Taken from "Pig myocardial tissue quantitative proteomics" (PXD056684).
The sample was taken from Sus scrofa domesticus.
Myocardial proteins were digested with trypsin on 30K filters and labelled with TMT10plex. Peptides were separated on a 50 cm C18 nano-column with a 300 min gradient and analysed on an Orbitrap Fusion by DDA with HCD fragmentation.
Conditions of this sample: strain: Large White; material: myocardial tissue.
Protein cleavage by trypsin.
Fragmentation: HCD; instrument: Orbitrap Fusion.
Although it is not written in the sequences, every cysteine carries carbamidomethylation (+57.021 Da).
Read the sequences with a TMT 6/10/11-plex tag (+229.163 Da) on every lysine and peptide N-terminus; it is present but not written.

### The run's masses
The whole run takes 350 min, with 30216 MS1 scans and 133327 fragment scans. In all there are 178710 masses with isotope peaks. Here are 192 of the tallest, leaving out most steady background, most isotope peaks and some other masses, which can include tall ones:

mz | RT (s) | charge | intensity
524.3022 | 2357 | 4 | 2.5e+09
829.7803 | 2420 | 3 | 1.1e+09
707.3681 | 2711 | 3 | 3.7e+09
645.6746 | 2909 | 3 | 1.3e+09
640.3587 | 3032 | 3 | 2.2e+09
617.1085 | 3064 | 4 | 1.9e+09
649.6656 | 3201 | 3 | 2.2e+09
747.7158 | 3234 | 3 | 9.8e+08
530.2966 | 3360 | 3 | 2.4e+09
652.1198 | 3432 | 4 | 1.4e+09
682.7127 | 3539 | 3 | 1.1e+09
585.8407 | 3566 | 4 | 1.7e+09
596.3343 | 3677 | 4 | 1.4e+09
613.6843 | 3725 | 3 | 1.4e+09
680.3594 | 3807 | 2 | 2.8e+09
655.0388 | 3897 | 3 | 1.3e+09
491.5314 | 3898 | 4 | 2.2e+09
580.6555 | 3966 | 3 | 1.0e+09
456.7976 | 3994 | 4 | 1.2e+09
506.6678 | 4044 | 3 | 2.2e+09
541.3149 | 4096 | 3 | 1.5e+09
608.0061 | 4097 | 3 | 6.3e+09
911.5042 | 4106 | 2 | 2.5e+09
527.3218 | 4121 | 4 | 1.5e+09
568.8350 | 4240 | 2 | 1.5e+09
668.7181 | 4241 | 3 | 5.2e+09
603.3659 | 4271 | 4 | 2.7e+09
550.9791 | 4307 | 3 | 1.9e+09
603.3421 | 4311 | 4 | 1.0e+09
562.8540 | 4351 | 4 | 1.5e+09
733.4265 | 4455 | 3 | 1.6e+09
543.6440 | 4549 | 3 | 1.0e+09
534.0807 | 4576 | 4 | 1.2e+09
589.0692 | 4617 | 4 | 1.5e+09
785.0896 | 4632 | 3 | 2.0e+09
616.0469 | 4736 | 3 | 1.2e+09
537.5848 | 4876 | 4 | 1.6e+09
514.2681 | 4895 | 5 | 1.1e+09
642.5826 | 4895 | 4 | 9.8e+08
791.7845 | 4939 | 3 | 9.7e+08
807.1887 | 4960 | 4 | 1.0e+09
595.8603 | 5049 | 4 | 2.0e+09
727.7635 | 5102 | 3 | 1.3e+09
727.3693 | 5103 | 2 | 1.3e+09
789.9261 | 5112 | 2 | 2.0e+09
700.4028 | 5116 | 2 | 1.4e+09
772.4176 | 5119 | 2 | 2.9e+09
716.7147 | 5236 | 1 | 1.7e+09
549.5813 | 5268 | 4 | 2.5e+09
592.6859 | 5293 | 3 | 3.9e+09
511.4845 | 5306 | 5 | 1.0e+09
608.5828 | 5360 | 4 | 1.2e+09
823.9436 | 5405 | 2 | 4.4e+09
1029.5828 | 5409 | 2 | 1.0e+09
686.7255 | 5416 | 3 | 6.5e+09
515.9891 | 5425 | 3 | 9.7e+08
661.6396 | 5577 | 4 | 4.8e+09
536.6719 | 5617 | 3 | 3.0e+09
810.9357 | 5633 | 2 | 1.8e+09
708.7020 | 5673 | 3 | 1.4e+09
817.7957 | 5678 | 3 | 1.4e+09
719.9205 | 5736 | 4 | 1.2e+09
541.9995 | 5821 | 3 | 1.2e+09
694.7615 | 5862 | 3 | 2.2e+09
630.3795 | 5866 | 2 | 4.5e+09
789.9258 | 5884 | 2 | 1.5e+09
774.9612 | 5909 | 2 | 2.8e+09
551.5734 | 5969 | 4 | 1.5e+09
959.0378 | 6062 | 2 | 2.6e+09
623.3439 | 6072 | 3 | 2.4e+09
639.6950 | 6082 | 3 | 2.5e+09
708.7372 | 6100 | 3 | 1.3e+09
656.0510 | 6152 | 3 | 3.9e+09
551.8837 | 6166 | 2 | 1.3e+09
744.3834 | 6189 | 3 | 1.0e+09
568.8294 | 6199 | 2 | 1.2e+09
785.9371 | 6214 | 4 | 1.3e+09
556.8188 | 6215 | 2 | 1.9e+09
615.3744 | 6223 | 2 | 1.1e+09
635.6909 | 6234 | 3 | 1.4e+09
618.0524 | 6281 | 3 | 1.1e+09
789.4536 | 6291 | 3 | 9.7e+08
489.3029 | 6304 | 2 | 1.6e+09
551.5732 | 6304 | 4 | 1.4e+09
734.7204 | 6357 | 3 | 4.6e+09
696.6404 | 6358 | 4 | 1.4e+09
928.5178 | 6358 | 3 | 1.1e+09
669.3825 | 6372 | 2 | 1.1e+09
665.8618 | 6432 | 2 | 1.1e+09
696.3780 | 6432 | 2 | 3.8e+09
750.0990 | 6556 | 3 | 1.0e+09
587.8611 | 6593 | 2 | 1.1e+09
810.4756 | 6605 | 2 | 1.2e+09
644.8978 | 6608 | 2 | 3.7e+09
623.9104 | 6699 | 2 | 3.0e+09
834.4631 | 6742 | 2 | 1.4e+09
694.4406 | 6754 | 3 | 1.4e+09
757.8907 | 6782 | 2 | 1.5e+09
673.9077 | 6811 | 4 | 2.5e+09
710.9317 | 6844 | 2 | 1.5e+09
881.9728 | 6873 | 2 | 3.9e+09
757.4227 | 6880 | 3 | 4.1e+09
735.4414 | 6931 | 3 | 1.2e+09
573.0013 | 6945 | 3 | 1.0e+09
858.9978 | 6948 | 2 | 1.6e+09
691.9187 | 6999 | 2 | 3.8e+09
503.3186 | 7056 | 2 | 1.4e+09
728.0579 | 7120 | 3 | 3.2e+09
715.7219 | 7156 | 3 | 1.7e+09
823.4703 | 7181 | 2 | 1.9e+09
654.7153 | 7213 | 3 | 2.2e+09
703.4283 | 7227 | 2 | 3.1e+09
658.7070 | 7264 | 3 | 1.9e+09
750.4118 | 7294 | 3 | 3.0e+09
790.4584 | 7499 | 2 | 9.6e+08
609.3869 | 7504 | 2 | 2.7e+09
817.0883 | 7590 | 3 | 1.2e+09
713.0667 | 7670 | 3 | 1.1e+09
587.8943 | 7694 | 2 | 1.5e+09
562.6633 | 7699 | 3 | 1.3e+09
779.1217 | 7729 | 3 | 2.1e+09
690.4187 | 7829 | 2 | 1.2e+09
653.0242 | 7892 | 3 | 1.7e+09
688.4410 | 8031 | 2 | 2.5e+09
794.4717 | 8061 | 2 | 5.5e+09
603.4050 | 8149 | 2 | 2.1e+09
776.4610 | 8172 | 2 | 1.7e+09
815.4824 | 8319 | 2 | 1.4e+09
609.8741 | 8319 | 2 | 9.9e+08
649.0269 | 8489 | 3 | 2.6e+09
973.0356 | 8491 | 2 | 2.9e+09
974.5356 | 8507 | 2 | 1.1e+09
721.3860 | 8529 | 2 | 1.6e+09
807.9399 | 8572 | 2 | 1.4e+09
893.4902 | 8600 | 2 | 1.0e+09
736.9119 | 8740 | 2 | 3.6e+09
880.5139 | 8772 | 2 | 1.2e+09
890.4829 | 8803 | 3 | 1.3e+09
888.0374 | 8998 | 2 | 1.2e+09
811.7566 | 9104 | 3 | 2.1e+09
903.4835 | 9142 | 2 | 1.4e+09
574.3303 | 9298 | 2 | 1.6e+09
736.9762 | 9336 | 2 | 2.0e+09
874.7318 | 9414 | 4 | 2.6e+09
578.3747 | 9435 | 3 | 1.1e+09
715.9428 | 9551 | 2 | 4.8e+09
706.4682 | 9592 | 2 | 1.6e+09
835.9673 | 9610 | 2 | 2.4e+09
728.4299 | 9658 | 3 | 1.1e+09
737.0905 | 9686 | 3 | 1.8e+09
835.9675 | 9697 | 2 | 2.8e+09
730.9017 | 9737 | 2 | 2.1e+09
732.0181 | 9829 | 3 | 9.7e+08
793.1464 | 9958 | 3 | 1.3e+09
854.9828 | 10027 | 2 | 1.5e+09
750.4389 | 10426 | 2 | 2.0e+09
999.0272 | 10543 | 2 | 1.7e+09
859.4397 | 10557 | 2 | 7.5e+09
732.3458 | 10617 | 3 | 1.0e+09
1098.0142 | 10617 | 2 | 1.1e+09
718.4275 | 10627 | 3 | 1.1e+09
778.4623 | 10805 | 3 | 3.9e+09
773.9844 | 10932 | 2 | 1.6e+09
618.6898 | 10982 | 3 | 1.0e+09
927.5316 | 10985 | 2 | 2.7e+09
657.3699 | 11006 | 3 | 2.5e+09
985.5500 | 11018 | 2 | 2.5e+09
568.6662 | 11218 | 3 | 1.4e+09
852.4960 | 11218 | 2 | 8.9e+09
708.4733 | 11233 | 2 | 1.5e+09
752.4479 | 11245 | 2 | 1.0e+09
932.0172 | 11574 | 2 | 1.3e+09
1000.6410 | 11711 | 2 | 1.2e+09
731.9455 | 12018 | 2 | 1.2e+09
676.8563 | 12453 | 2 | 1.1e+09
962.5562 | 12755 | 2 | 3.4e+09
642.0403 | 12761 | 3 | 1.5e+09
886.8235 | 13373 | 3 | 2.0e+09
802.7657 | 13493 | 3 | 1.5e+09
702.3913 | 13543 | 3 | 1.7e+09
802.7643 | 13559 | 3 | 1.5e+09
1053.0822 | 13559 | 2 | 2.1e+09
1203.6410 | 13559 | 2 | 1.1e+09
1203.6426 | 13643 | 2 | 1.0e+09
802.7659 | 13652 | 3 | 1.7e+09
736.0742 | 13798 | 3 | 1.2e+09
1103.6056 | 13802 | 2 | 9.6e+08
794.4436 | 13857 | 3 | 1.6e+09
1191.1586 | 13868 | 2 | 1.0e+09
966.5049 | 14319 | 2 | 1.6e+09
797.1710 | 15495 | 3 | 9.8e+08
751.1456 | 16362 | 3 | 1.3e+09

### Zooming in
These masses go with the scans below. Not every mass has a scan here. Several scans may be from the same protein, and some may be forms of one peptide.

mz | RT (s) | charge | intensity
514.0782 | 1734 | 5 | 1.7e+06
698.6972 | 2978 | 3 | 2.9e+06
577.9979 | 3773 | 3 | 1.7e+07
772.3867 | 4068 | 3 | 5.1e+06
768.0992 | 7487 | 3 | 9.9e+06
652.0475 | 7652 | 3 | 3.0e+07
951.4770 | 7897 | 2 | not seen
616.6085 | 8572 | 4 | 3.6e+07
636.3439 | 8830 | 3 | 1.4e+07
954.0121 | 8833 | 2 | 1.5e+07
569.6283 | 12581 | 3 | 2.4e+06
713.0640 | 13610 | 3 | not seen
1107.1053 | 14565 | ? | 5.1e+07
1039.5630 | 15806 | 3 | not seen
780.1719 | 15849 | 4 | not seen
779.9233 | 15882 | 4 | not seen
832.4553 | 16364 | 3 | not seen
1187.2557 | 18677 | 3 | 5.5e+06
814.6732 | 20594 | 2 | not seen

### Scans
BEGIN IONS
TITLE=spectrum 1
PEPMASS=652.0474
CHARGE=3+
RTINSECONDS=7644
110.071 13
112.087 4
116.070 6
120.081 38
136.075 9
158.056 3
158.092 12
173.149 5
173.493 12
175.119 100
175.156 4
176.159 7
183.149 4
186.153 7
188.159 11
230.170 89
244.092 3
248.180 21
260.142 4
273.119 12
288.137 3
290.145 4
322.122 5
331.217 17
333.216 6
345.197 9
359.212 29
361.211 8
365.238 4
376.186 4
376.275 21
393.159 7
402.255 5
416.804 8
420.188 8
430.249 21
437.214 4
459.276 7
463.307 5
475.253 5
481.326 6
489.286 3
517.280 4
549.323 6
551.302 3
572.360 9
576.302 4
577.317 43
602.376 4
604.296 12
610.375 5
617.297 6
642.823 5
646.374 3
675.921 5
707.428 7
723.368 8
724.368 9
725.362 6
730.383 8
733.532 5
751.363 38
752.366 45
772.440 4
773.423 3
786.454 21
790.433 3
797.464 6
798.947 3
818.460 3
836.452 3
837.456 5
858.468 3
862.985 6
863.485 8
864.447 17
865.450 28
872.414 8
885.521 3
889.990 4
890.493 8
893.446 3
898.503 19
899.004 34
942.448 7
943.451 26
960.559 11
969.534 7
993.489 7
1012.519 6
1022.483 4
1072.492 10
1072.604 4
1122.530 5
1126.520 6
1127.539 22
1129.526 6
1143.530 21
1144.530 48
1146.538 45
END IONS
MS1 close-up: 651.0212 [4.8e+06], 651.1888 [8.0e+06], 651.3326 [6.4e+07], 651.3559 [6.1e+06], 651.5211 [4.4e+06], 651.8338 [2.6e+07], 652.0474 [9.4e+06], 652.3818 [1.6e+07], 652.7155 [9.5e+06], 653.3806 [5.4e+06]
Explained peaks: 230.17 cleaved tag, 120.08 F immonium, 751.36 b_4+, 376.28 y_1+, 864.45 b_5+, 604.30 b_3+, 361.21 b_1+, 723.37 a_4+, 416.80 y_3++, 993.49 b_6+, 797.46 y_9++, 481.33 y_4++, 333.22 a_1+, 1122.53 b_7+, 675.92 y_7++, 733.53 y_2+, 475.25 b_2+, 576.30 a_3+, 646.37 precursor-NH3+++, 836.45 a_5+
Best hit: MNEFLEEVKK (very strong, 99%)

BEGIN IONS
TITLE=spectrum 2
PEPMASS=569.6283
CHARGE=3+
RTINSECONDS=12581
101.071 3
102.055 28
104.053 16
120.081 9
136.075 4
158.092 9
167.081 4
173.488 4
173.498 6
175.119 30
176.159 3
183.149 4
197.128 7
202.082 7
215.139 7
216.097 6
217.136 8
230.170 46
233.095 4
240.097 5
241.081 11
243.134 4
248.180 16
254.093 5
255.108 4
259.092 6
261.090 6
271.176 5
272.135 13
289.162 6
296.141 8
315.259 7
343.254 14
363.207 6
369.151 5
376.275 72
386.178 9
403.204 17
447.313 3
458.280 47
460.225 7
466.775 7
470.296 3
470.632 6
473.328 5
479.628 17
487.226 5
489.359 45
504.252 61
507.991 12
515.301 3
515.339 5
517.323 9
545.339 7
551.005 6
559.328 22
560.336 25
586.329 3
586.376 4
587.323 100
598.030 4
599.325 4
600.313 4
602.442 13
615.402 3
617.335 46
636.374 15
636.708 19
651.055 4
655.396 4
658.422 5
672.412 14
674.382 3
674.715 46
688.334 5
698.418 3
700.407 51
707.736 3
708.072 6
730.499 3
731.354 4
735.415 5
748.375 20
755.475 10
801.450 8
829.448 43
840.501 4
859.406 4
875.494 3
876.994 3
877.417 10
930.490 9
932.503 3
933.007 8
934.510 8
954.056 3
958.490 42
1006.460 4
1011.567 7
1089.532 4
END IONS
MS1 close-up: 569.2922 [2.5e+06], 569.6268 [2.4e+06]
Explained peaks: none made
Best hit: no confident match
Part of the spectrum fits: IDELEEMLTNNR (3+), giving 175.12 y_1+, 289.16 y_2+, 403.20 y_3+, 458.28 b_2+, 504.25 y_4+, 587.32 b_3+, 617.34 y_5+, 700.41 b_4+, 748.38 y_6+, 829.45 b_5+, 877.42 y_7+, 958.49 b_6+, 1006.46 y_8+, 1089.53 b_7+

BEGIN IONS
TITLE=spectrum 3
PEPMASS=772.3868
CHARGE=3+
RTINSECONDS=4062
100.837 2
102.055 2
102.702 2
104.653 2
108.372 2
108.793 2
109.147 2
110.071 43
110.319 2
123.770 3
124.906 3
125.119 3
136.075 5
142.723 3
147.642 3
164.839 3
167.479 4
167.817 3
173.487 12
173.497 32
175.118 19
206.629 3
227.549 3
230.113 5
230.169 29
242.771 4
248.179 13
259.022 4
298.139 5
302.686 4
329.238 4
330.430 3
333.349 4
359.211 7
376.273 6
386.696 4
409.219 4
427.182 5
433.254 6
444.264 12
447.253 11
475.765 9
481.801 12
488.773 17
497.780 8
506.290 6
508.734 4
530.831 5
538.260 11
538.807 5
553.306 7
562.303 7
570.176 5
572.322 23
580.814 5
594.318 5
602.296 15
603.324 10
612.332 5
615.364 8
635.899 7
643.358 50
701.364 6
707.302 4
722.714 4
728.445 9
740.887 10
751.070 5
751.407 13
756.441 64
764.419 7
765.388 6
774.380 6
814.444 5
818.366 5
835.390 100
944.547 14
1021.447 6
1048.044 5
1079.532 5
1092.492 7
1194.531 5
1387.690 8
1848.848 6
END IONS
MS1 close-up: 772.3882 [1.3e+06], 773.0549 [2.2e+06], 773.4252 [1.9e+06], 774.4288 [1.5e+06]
Explained peaks: 835.39 y_7+, 756.44 b_5+, 643.36 b_4+, 110.07 H immonium, 230.17 cleaved tag, 572.32 b_3+, 175.12 y_1+, 488.77 b_7-H2O++, 444.26 b_2+, 447.25 b_6++, 538.26 y_4+, 603.32 b_9-H2O++, 740.89 b_12++, 728.45 a_5+, 615.36 a_4+, 497.78 b_7++, 1092.49 y_10+, 1021.45 y_9+, 818.37 y_7-NH3+, 136.08 Y immonium, 427.18 internal PAEE, 612.33 b_9++, 230.11 internal TQ, 298.14 internal PAE, 409.22 y_3+, 329.24 b_1+, 102.06 E immonium
Best hit: VDQALHTQTAADPAEEYAR (very strong, 99%)

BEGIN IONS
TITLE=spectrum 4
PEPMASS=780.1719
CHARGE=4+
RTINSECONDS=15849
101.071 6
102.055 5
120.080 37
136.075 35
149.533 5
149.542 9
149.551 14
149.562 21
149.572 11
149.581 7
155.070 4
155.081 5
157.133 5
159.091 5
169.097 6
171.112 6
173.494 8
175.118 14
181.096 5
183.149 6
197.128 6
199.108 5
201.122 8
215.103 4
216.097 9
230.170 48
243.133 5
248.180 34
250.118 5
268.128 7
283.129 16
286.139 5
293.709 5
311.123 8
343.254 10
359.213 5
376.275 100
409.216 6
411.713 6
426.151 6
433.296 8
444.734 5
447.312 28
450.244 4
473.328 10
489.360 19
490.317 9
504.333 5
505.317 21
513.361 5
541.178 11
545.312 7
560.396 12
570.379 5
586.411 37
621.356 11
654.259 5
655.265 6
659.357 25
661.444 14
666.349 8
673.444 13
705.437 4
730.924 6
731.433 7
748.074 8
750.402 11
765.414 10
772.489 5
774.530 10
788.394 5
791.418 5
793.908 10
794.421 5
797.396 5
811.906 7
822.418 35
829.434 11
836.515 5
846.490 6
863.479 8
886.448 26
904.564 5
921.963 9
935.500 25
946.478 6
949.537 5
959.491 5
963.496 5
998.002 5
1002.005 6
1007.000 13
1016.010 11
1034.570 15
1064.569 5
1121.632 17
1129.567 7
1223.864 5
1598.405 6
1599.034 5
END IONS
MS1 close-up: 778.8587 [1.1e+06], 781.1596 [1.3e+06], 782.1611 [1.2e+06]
Explained peaks: 376.28 y_1+, 230.17 cleaved tag, 586.41 y_3+, 120.08 F immonium, 136.08 Y immonium, 822.42 b_5+, 935.50 b_6+, 659.36 b_4+, 489.36 y_2+, 1121.63 y_8+, 1034.57 b_7+, 673.44 y_4+, 268.13 internal PTS-H2O, 545.31 b_3+, 101.07 Q immonium, 102.06 E immonium, 286.14 internal PTS, 794.42 a_5+, 293.71 y_3++, 836.52 y_5+, 359.21 b_1+
Best hit: ESVNYLVSQQNMFLIPTSYSPLK as its M+1 isotope (moderate, 80%); alternatively ESVNYLVSQQN[Deamidated]MFLIPTSYSPLK (very weak, 10%)
The extra dalton could be deamidation or an isotope peak.

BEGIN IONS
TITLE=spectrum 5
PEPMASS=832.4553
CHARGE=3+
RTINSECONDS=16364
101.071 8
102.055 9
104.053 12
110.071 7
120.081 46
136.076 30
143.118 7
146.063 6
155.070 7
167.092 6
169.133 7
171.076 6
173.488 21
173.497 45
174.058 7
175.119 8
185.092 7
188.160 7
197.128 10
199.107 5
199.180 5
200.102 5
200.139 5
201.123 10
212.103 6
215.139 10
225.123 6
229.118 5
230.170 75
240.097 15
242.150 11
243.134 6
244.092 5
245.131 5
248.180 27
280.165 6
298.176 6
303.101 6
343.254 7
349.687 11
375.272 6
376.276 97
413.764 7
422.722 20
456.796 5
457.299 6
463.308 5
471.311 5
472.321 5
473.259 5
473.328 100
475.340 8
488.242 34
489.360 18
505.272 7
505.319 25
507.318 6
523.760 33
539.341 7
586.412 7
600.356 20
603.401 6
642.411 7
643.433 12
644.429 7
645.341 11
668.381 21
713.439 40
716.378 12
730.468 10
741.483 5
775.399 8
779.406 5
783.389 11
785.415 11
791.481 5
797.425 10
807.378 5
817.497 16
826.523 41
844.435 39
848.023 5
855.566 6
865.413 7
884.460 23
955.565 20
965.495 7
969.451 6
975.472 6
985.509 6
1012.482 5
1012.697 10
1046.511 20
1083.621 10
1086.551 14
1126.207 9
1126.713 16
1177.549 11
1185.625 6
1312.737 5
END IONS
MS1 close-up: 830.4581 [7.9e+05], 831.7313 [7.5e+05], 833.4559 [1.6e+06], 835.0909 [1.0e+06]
Explained peaks: none made
Best hit: no reliable match
Part of the spectrum fits: IQEIIEQLDVTTSEYEK (3+), giving 376.28 y_1+, 471.31 b_2+, 505.32 y_2+, 600.36 b_3+, 668.38 y_3+, 713.44 b_4+, 797.43 y_4+, 826.52 b_5+, 884.46 y_5+, 955.57 b_6+, 985.51 y_6+, 1083.62 b_7+, 1086.55 y_7+, 1185.63 y_8+

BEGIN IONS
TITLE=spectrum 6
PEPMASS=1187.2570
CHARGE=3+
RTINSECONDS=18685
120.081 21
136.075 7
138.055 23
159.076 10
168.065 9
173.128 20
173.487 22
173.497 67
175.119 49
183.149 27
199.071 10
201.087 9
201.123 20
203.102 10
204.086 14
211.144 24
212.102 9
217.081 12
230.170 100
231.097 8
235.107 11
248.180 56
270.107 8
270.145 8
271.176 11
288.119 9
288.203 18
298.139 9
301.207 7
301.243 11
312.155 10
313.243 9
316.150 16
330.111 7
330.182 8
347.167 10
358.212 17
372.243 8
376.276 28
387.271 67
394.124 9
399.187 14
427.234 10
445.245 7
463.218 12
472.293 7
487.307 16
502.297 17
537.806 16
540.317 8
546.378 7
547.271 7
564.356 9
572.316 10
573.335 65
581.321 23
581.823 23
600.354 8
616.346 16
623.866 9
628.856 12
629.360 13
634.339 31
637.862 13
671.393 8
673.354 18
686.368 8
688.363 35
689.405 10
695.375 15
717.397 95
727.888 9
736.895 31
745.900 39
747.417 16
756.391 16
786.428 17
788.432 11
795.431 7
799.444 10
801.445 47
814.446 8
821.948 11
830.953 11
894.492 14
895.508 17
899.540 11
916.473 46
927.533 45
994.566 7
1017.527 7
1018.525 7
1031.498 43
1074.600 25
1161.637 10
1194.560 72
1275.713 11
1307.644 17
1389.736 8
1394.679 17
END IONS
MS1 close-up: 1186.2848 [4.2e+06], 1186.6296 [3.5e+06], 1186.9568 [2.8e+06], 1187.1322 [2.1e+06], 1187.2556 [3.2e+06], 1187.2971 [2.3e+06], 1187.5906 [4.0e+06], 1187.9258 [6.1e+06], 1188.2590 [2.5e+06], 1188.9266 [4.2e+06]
Explained peaks: 230.17 cleaved tag, 175.12 y_1+, 895.51 b_7-NH3+, 1275.71 b_10+, 799.44 b_6+, 572.32 b_3+, 1389.74 b_11+, 686.37 b_5+, 136.08 Y immonium
Best hit: LNDGGLLLSYNGNSYTTYMKEEVNSYR (very weak, 25%); alternatively none of these (moderate, 75%)

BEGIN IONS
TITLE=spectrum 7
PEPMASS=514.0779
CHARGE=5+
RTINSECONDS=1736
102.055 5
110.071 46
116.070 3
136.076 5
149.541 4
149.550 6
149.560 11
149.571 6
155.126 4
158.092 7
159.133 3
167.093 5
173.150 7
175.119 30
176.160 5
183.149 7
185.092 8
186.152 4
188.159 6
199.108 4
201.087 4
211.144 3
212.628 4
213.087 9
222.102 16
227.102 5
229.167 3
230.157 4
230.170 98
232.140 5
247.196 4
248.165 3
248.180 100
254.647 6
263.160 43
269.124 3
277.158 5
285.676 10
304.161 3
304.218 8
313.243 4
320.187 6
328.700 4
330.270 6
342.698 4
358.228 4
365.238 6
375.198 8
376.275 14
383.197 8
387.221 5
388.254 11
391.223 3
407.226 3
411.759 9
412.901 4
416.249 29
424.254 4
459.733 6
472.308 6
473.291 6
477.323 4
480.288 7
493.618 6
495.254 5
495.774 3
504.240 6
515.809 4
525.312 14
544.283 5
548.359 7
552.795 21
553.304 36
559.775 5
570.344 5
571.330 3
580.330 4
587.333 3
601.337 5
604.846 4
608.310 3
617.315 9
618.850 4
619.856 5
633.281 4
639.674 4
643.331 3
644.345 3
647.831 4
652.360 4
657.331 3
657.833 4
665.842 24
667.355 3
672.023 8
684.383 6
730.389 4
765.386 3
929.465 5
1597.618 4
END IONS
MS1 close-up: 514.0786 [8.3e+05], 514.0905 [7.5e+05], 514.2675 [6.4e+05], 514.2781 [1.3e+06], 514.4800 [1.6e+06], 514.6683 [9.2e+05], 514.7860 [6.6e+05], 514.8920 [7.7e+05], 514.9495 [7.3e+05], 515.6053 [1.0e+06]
Explained peaks: 230.17 cleaved tag, 110.07 H immonium, 553.30 b_2+, 175.12 y_1+, 416.25 b_1+, 665.84 y_9++, 552.80 y_7++, 525.31 a_2+, 388.25 a_1+, 617.32 y_8++, 672.02 y_13+++, 375.20 y_3+, 383.20 b_4++, 158.09 y_1-NH3+, 504.24 y_4+, 684.38 internal PDKN, 570.34 internal PDK, 544.28 y_7-NH3++, 102.06 E immonium, 277.16 b_2++, 412.90 b_6+++, 618.85 b_6++, 633.28 y_5+, 639.67 y_12+++, 657.83 y_9-NH3++ M+1, 730.39 internal ENKE, 608.31 y_8-H2O++, 657.33 y_9-NH3++, 587.33 internal DKN, 304.16 y_2+, 765.39 b_4+, 495.77 y_6++
Best hit: WHPDKNPENKEEAER (very strong, 99%)

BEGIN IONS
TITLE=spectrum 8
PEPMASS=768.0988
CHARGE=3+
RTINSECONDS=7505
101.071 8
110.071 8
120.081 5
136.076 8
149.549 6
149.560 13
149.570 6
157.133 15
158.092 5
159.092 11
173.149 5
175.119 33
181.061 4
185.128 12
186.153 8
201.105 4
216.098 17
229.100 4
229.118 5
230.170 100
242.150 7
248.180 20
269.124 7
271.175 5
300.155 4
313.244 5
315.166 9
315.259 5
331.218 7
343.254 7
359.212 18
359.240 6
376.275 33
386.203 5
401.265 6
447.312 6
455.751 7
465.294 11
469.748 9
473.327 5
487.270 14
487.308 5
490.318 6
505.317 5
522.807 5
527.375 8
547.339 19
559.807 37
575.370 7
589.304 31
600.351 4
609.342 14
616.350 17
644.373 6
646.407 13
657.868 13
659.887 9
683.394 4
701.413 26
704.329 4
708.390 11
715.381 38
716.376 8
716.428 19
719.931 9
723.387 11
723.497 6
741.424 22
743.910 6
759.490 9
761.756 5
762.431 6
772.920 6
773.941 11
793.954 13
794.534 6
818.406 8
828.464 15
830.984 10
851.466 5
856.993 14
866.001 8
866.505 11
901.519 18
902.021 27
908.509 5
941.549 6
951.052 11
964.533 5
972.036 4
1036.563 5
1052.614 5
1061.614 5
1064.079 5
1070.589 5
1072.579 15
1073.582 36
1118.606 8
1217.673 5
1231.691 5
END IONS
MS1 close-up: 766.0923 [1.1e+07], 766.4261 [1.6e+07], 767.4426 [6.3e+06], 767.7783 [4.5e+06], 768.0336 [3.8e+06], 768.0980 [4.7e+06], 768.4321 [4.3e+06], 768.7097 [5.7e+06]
Explained peaks: none made
Best hit: unassigned
Part of the spectrum fits: EQIDIIEGIKDSQAQR (3+), giving 175.12 y_1+, 487.27 b_2+, 589.30 y_5+, 704.33 y_6+, 715.38 b_4+, 828.46 b_5+, 941.55 b_6+, 1070.59 b_7+, 1231.69 y_9+

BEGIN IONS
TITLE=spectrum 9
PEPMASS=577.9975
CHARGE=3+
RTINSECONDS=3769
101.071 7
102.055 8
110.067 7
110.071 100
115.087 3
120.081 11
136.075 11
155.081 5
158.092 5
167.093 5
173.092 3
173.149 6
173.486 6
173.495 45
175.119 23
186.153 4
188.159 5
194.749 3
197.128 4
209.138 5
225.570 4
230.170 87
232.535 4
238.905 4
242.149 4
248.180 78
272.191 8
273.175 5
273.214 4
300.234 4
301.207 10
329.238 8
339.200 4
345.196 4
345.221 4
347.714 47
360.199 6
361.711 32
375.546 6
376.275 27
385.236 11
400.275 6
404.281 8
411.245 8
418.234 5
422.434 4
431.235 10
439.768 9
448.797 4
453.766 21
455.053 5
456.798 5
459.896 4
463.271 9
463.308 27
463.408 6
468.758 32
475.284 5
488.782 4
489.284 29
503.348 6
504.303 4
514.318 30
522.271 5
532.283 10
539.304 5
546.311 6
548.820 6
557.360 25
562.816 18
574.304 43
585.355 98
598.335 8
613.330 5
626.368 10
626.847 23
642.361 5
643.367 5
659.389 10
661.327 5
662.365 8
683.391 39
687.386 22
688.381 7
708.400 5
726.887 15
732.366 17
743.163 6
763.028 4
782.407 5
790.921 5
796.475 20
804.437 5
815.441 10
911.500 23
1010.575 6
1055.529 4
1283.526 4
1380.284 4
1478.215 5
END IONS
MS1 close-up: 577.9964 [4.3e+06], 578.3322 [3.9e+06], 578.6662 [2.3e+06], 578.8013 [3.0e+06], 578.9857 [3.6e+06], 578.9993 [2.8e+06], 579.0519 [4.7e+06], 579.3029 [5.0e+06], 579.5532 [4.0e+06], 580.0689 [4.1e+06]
Explained peaks: 110.07 H immonium, 585.36 b_4+, 230.17 cleaved tag, 683.39 y_4+, 361.71 b_5++, 468.76 b_7++, 514.32 b_3+, 463.31 y_2+, 376.28 y_1+, 557.36 a_4+, 911.50 y_6+, 796.48 y_5+, 136.08 Y immonium, 626.37 y_3+, 301.21 b_1+, 411.25 b_6++, 1010.58 y_7+, 400.28 b_2+, 273.21 a_1+
Best hit: AVNAHVDLGYSK (very strong, 99%)

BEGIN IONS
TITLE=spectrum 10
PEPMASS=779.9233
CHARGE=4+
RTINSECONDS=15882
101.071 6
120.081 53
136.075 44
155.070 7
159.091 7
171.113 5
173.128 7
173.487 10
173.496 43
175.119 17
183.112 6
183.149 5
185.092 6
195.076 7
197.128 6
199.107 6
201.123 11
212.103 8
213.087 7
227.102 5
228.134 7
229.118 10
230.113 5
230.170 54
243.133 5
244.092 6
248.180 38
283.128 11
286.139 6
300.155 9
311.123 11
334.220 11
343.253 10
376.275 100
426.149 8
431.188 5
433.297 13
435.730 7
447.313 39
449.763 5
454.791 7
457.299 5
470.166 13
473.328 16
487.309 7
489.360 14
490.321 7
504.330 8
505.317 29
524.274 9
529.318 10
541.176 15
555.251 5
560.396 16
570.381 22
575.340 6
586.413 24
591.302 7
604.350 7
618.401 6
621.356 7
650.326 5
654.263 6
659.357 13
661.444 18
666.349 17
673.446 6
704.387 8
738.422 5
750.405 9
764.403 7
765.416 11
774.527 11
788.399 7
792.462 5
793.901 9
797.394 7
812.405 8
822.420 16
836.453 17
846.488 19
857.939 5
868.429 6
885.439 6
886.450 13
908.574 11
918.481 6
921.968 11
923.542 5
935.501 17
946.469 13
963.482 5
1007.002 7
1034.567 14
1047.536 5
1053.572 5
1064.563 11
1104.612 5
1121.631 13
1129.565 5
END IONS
Explained peaks: 376.28 y_1+, 230.17 cleaved tag, 120.08 F immonium, 136.08 Y immonium, 586.41 y_3+, 935.50 b_6+, 822.42 b_5+, 489.36 y_2+, 1034.57 b_7+, 1121.63 y_8+, 659.36 b_4+, 101.07 Q immonium, 673.45 y_4+, 286.14 internal PTS, 918.48 b_6-NH3+, 923.54 y_6+, 1104.61 y_8-NH3+
Best hit: ESVNYLVSQQNMFLIPTSYSPLK (strong, 90%)

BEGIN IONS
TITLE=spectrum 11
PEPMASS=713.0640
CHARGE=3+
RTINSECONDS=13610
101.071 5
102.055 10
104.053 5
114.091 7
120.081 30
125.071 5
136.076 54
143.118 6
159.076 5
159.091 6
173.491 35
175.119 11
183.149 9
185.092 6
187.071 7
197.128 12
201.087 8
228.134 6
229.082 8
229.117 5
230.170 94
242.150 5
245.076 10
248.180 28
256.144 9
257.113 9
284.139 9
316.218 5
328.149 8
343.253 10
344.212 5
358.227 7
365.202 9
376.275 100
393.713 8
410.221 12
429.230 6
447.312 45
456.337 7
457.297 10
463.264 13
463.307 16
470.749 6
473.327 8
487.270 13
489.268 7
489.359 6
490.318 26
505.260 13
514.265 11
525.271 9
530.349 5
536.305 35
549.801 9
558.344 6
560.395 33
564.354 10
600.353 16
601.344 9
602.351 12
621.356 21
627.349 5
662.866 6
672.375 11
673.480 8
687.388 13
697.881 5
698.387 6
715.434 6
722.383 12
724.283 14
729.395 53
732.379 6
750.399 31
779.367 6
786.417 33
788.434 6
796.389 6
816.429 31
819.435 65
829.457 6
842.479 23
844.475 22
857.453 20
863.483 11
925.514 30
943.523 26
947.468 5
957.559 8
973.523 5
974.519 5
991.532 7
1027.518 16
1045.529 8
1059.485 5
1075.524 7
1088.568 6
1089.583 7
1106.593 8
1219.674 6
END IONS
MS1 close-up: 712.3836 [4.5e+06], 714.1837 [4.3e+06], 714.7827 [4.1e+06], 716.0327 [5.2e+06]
Explained peaks: 376.28 y_1+, 230.17 cleaved tag, 819.44 y_4+, 136.08 Y immonium, 729.40 b_4+, 536.31 y_2+, 925.51 b_6-H2O+, 943.52 b_6+, 842.48 b_5+, 600.35 b_3+, 487.27 b_2+, 410.22 y_4++, 722.38 y_3+, 102.06 E immonium, 1106.59 b_7+, 358.23 b_1+, 159.09 W immonium, 1219.67 b_8+, 101.07 Q immonium
Best hit: QEIEITYLVPWCK (very strong, 99%)
Looks chimeric with: LEEAGGATSVQIEMNK (3+), giving 490.32 y_2+, 621.36 y_3+, 672.38 b_4+, 750.40 y_4+, 786.42 b_6+, 857.45 b_7+, 863.48 y_5+, 1045.53 b_9+

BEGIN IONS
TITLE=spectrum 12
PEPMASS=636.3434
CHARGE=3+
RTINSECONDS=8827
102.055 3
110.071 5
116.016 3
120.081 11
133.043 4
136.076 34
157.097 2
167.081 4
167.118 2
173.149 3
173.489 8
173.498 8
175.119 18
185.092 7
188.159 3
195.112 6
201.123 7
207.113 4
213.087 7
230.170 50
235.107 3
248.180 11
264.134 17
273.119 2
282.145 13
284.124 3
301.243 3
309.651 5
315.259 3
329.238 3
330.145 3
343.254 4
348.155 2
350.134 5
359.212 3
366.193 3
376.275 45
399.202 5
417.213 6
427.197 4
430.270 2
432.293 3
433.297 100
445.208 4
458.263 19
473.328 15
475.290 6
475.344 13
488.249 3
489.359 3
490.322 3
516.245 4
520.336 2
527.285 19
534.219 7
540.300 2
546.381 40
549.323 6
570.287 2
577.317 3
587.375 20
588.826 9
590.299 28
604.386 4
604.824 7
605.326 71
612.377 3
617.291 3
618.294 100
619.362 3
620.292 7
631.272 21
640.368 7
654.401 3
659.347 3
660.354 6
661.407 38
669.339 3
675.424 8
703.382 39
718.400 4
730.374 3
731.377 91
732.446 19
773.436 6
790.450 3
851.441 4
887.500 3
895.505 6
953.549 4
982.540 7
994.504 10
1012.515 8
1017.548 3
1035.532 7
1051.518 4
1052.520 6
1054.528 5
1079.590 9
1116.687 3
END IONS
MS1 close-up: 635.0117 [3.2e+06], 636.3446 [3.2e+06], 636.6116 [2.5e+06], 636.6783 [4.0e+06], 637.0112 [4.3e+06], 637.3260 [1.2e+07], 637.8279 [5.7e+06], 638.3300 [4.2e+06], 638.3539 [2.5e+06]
Explained peaks: 618.29 b_3+, 433.30 y_2+, 731.38 b_4+, 230.17 cleaved tag, 376.28 y_1+, 546.38 y_3+, 703.38 a_4+, 661.41 y_4+, 136.08 Y immonium, 590.30 a_3+, 631.27 internal PPSYAD, 458.26 b_2+, 732.45 y_5+, 264.13 internal PPS-H2O, 282.15 internal PPS, 994.50 b_7-H2O+, 588.83 y_9++, 1079.59 y_8+, 1012.52 b_7+, 185.09 internal PS, 982.54 y_7+, 534.22 internal PSYAD, 895.51 y_6+, 195.11 internal PP, 350.13 internal YAD, 133.04 C(cam) immonium, 207.11 internal YA-CO, 167.08 internal PS-H2O, 445.21 internal PPSY, 516.25 internal PPSYA, 235.11 internal YA, 330.15 internal PSY-H2O, 157.10 internal PS-CO, 540.30 y_8++, 430.27 a_2+, 348.16 internal PSY, 167.12 internal PP-CO
Best hit: PMCIPPSYADLGK (strong, 90%)

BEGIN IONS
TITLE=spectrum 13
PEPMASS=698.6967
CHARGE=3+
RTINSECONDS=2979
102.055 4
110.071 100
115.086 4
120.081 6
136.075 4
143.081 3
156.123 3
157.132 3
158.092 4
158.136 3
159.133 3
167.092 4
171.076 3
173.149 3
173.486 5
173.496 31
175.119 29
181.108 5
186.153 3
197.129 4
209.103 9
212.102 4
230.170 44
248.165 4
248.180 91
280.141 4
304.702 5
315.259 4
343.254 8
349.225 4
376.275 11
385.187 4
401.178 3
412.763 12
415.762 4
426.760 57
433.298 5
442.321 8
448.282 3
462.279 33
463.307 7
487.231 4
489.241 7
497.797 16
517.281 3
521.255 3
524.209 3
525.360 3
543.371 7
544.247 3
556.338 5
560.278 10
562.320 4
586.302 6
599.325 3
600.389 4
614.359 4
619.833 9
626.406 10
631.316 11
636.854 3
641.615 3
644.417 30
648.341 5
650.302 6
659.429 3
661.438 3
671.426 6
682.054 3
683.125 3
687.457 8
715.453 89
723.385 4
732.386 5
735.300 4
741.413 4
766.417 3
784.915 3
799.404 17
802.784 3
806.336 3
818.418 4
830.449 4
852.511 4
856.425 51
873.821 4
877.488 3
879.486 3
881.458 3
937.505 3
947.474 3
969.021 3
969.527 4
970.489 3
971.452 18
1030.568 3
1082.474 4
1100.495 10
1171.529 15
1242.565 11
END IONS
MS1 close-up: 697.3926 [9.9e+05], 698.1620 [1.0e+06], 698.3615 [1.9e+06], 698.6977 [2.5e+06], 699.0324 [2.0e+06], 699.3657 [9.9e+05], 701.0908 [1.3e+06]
Explained peaks: 110.07 H immonium, 715.45 b_5+, 426.76 b_6++, 856.43 y_10+, 230.17 cleaved tag, 462.28 b_7++, 644.42 b_4+, 175.12 y_1+, 971.45 y_11+, 799.40 y_9+, 497.80 b_8++, 1171.53 y_13+, 631.32 y_7+, 1242.57 y_14+, 560.28 y_6+, 1100.50 y_12+, 626.41 b_4-H2O+, 619.83 b_10++, 209.10 internal AH, 343.25 b_1+, 687.46 a_5+, 442.32 b_2+, 489.24 y_5+, 543.37 b_3+, 648.34 b_11++, 732.39 b_13++, 181.11 internal AH-CO, 115.09 internal AA-CO, 315.26 a_1+, 158.09 y_1-NH3+, 723.39 b_13-H2O++, 562.32 b_9++, 1082.47 y_12-H2O+, 852.51 b_6+, 102.06 E immonium, 280.14 internal AHA, 143.08 internal AA, 401.18 y_4-NH3+, 525.36 b_3-H2O+
Best hit: LVTTAHAAEDGPAAAAAGDR (very strong, 99%)

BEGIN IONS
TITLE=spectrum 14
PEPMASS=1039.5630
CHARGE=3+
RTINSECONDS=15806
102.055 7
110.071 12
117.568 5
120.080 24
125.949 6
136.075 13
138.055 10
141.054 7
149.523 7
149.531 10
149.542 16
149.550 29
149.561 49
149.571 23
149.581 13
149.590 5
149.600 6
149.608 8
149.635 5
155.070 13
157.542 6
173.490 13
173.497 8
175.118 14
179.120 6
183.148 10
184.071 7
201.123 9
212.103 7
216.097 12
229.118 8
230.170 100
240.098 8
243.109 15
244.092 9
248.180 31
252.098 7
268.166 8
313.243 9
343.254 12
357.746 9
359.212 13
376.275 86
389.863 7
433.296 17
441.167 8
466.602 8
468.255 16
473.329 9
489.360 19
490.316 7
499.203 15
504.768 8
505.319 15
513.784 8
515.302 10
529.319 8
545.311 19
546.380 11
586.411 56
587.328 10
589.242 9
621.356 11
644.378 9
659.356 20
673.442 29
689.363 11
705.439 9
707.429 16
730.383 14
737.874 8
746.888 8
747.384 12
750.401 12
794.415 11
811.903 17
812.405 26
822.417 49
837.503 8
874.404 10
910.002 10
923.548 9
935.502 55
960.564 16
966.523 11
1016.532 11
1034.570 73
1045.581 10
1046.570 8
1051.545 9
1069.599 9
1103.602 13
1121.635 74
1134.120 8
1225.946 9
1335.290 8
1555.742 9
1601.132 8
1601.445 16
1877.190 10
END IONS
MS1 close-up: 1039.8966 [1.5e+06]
The same neutral mass as scan 10, at another charge. Recurring here: scan 10's b_5+, b_6+, b_7+, y_1+, y_2+, y_3+, y_4+ and y_8+.
Explained peaks: 230.17 cleaved tag, 376.28 y_1+, 1121.64 y_8+, 1034.57 b_7+, 586.41 y_3+, 935.50 b_6+, 822.42 b_5+, 673.44 y_4+, 120.08 F immonium, 659.36 b_4+, 489.36 y_2+, 545.31 b_3+, 359.21 b_1+, 136.08 Y immonium, 102.06 E immonium
Best hit: ESVNYLVSQQNMFLIPTSYSPLK (very strong, 99%)

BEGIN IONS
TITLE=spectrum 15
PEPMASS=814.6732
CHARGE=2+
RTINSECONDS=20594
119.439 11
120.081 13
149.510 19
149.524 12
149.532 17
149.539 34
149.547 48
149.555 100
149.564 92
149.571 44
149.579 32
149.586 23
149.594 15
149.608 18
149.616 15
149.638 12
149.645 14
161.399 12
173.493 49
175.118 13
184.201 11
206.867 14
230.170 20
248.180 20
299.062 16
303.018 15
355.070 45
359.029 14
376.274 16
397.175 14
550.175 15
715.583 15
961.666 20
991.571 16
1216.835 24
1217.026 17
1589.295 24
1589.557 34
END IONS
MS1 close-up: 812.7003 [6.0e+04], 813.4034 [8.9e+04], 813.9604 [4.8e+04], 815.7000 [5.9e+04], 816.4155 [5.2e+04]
Explained peaks: none made
Best hit: no reliable match

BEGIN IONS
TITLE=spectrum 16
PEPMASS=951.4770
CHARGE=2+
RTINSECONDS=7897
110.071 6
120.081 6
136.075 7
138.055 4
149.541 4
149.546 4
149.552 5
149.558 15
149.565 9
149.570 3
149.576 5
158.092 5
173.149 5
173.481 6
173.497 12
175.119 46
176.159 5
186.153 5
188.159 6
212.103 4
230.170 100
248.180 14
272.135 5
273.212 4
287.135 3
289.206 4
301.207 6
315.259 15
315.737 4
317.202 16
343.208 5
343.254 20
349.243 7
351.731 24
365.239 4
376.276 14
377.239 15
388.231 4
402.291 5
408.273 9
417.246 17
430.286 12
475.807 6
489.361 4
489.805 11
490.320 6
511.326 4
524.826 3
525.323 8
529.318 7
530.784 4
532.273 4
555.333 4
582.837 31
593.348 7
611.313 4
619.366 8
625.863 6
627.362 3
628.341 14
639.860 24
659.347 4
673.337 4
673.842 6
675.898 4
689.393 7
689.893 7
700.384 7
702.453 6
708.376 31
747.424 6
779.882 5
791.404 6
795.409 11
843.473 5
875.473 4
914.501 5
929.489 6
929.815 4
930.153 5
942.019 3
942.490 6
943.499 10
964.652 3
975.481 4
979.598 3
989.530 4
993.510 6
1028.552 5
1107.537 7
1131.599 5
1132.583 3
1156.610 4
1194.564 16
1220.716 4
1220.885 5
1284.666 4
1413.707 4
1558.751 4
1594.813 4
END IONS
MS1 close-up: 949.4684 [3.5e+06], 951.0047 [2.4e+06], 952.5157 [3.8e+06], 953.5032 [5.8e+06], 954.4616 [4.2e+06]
Explained peaks: 230.17 cleaved tag, 175.12 y_1+, 708.38 b_4+, 417.25 y_3+, 317.20 b_1+, 1194.56 y_10+, 430.29 b_2+, 795.41 b_5+, 593.35 b_3+, 136.08 Y immonium, 1107.54 y_9+, 120.08 F immonium, 993.51 b_7+, 402.29 a_2+, 158.09 y_1-NH3+, 289.21 a_1+, 532.27 y_4+, 287.14 y_2-NH3+
Best hit: SLYDSPTFTEDLER (strong, 90%)

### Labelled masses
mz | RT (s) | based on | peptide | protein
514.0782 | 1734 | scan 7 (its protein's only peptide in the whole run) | WHPDKNPENKEEAER | DNAJB6 (rests on one peptide)
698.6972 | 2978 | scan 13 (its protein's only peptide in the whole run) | LVTTAHAAEDGPAAAAAGDR | SUN1 (rests on one peptide)
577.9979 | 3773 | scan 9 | AVNAHVDLGYSK | NIPSNAP3A
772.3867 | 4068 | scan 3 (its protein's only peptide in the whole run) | VDQALHTQTAADPAEEYAR | THOP1 (rests on one peptide)
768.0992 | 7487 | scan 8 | unknown | -
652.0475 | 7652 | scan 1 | MNEFLEEVKK | NIPSNAP3A
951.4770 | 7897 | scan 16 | SLYDSPTFTEDLER | ACE
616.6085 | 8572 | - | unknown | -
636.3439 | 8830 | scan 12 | PMCIPPSYADLGK | VDAC2
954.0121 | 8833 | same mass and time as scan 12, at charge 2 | PMCIPPSYADLGK | VDAC2
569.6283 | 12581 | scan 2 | unknown | -
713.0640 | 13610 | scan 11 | QEIEITYLVPWCK | NIPSNAP3A
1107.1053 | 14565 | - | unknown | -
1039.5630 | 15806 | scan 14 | ESVNYLVSQQNMFLIPTSYSPLK | NIPSNAP3A
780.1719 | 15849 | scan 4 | ESVNYLVSQQNMFLIPTSYSPLK as its M+1 isotope (uncertain) | NIPSNAP3A
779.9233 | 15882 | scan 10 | ESVNYLVSQQNMFLIPTSYSPLK | NIPSNAP3A
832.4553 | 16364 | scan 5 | unknown | -
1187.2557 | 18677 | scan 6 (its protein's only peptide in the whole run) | LNDGGLLLSYNGNSYTTYMKEEVNSYR (only a guess) | Acetyl-CoA carboxylase 1 (A0A480EBI4), if the peptide is right (rests on one peptide)
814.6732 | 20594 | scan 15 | unknown | -

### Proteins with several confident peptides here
- Scans 1, 4, 9, 10, 11 and 14: 4 peptides of Nipsnap homolog 3B (NIPSNAP3A, F1SP56). These scans cover residues 49-58, 125-137, 169-180 and 226-248 of its 248 residues.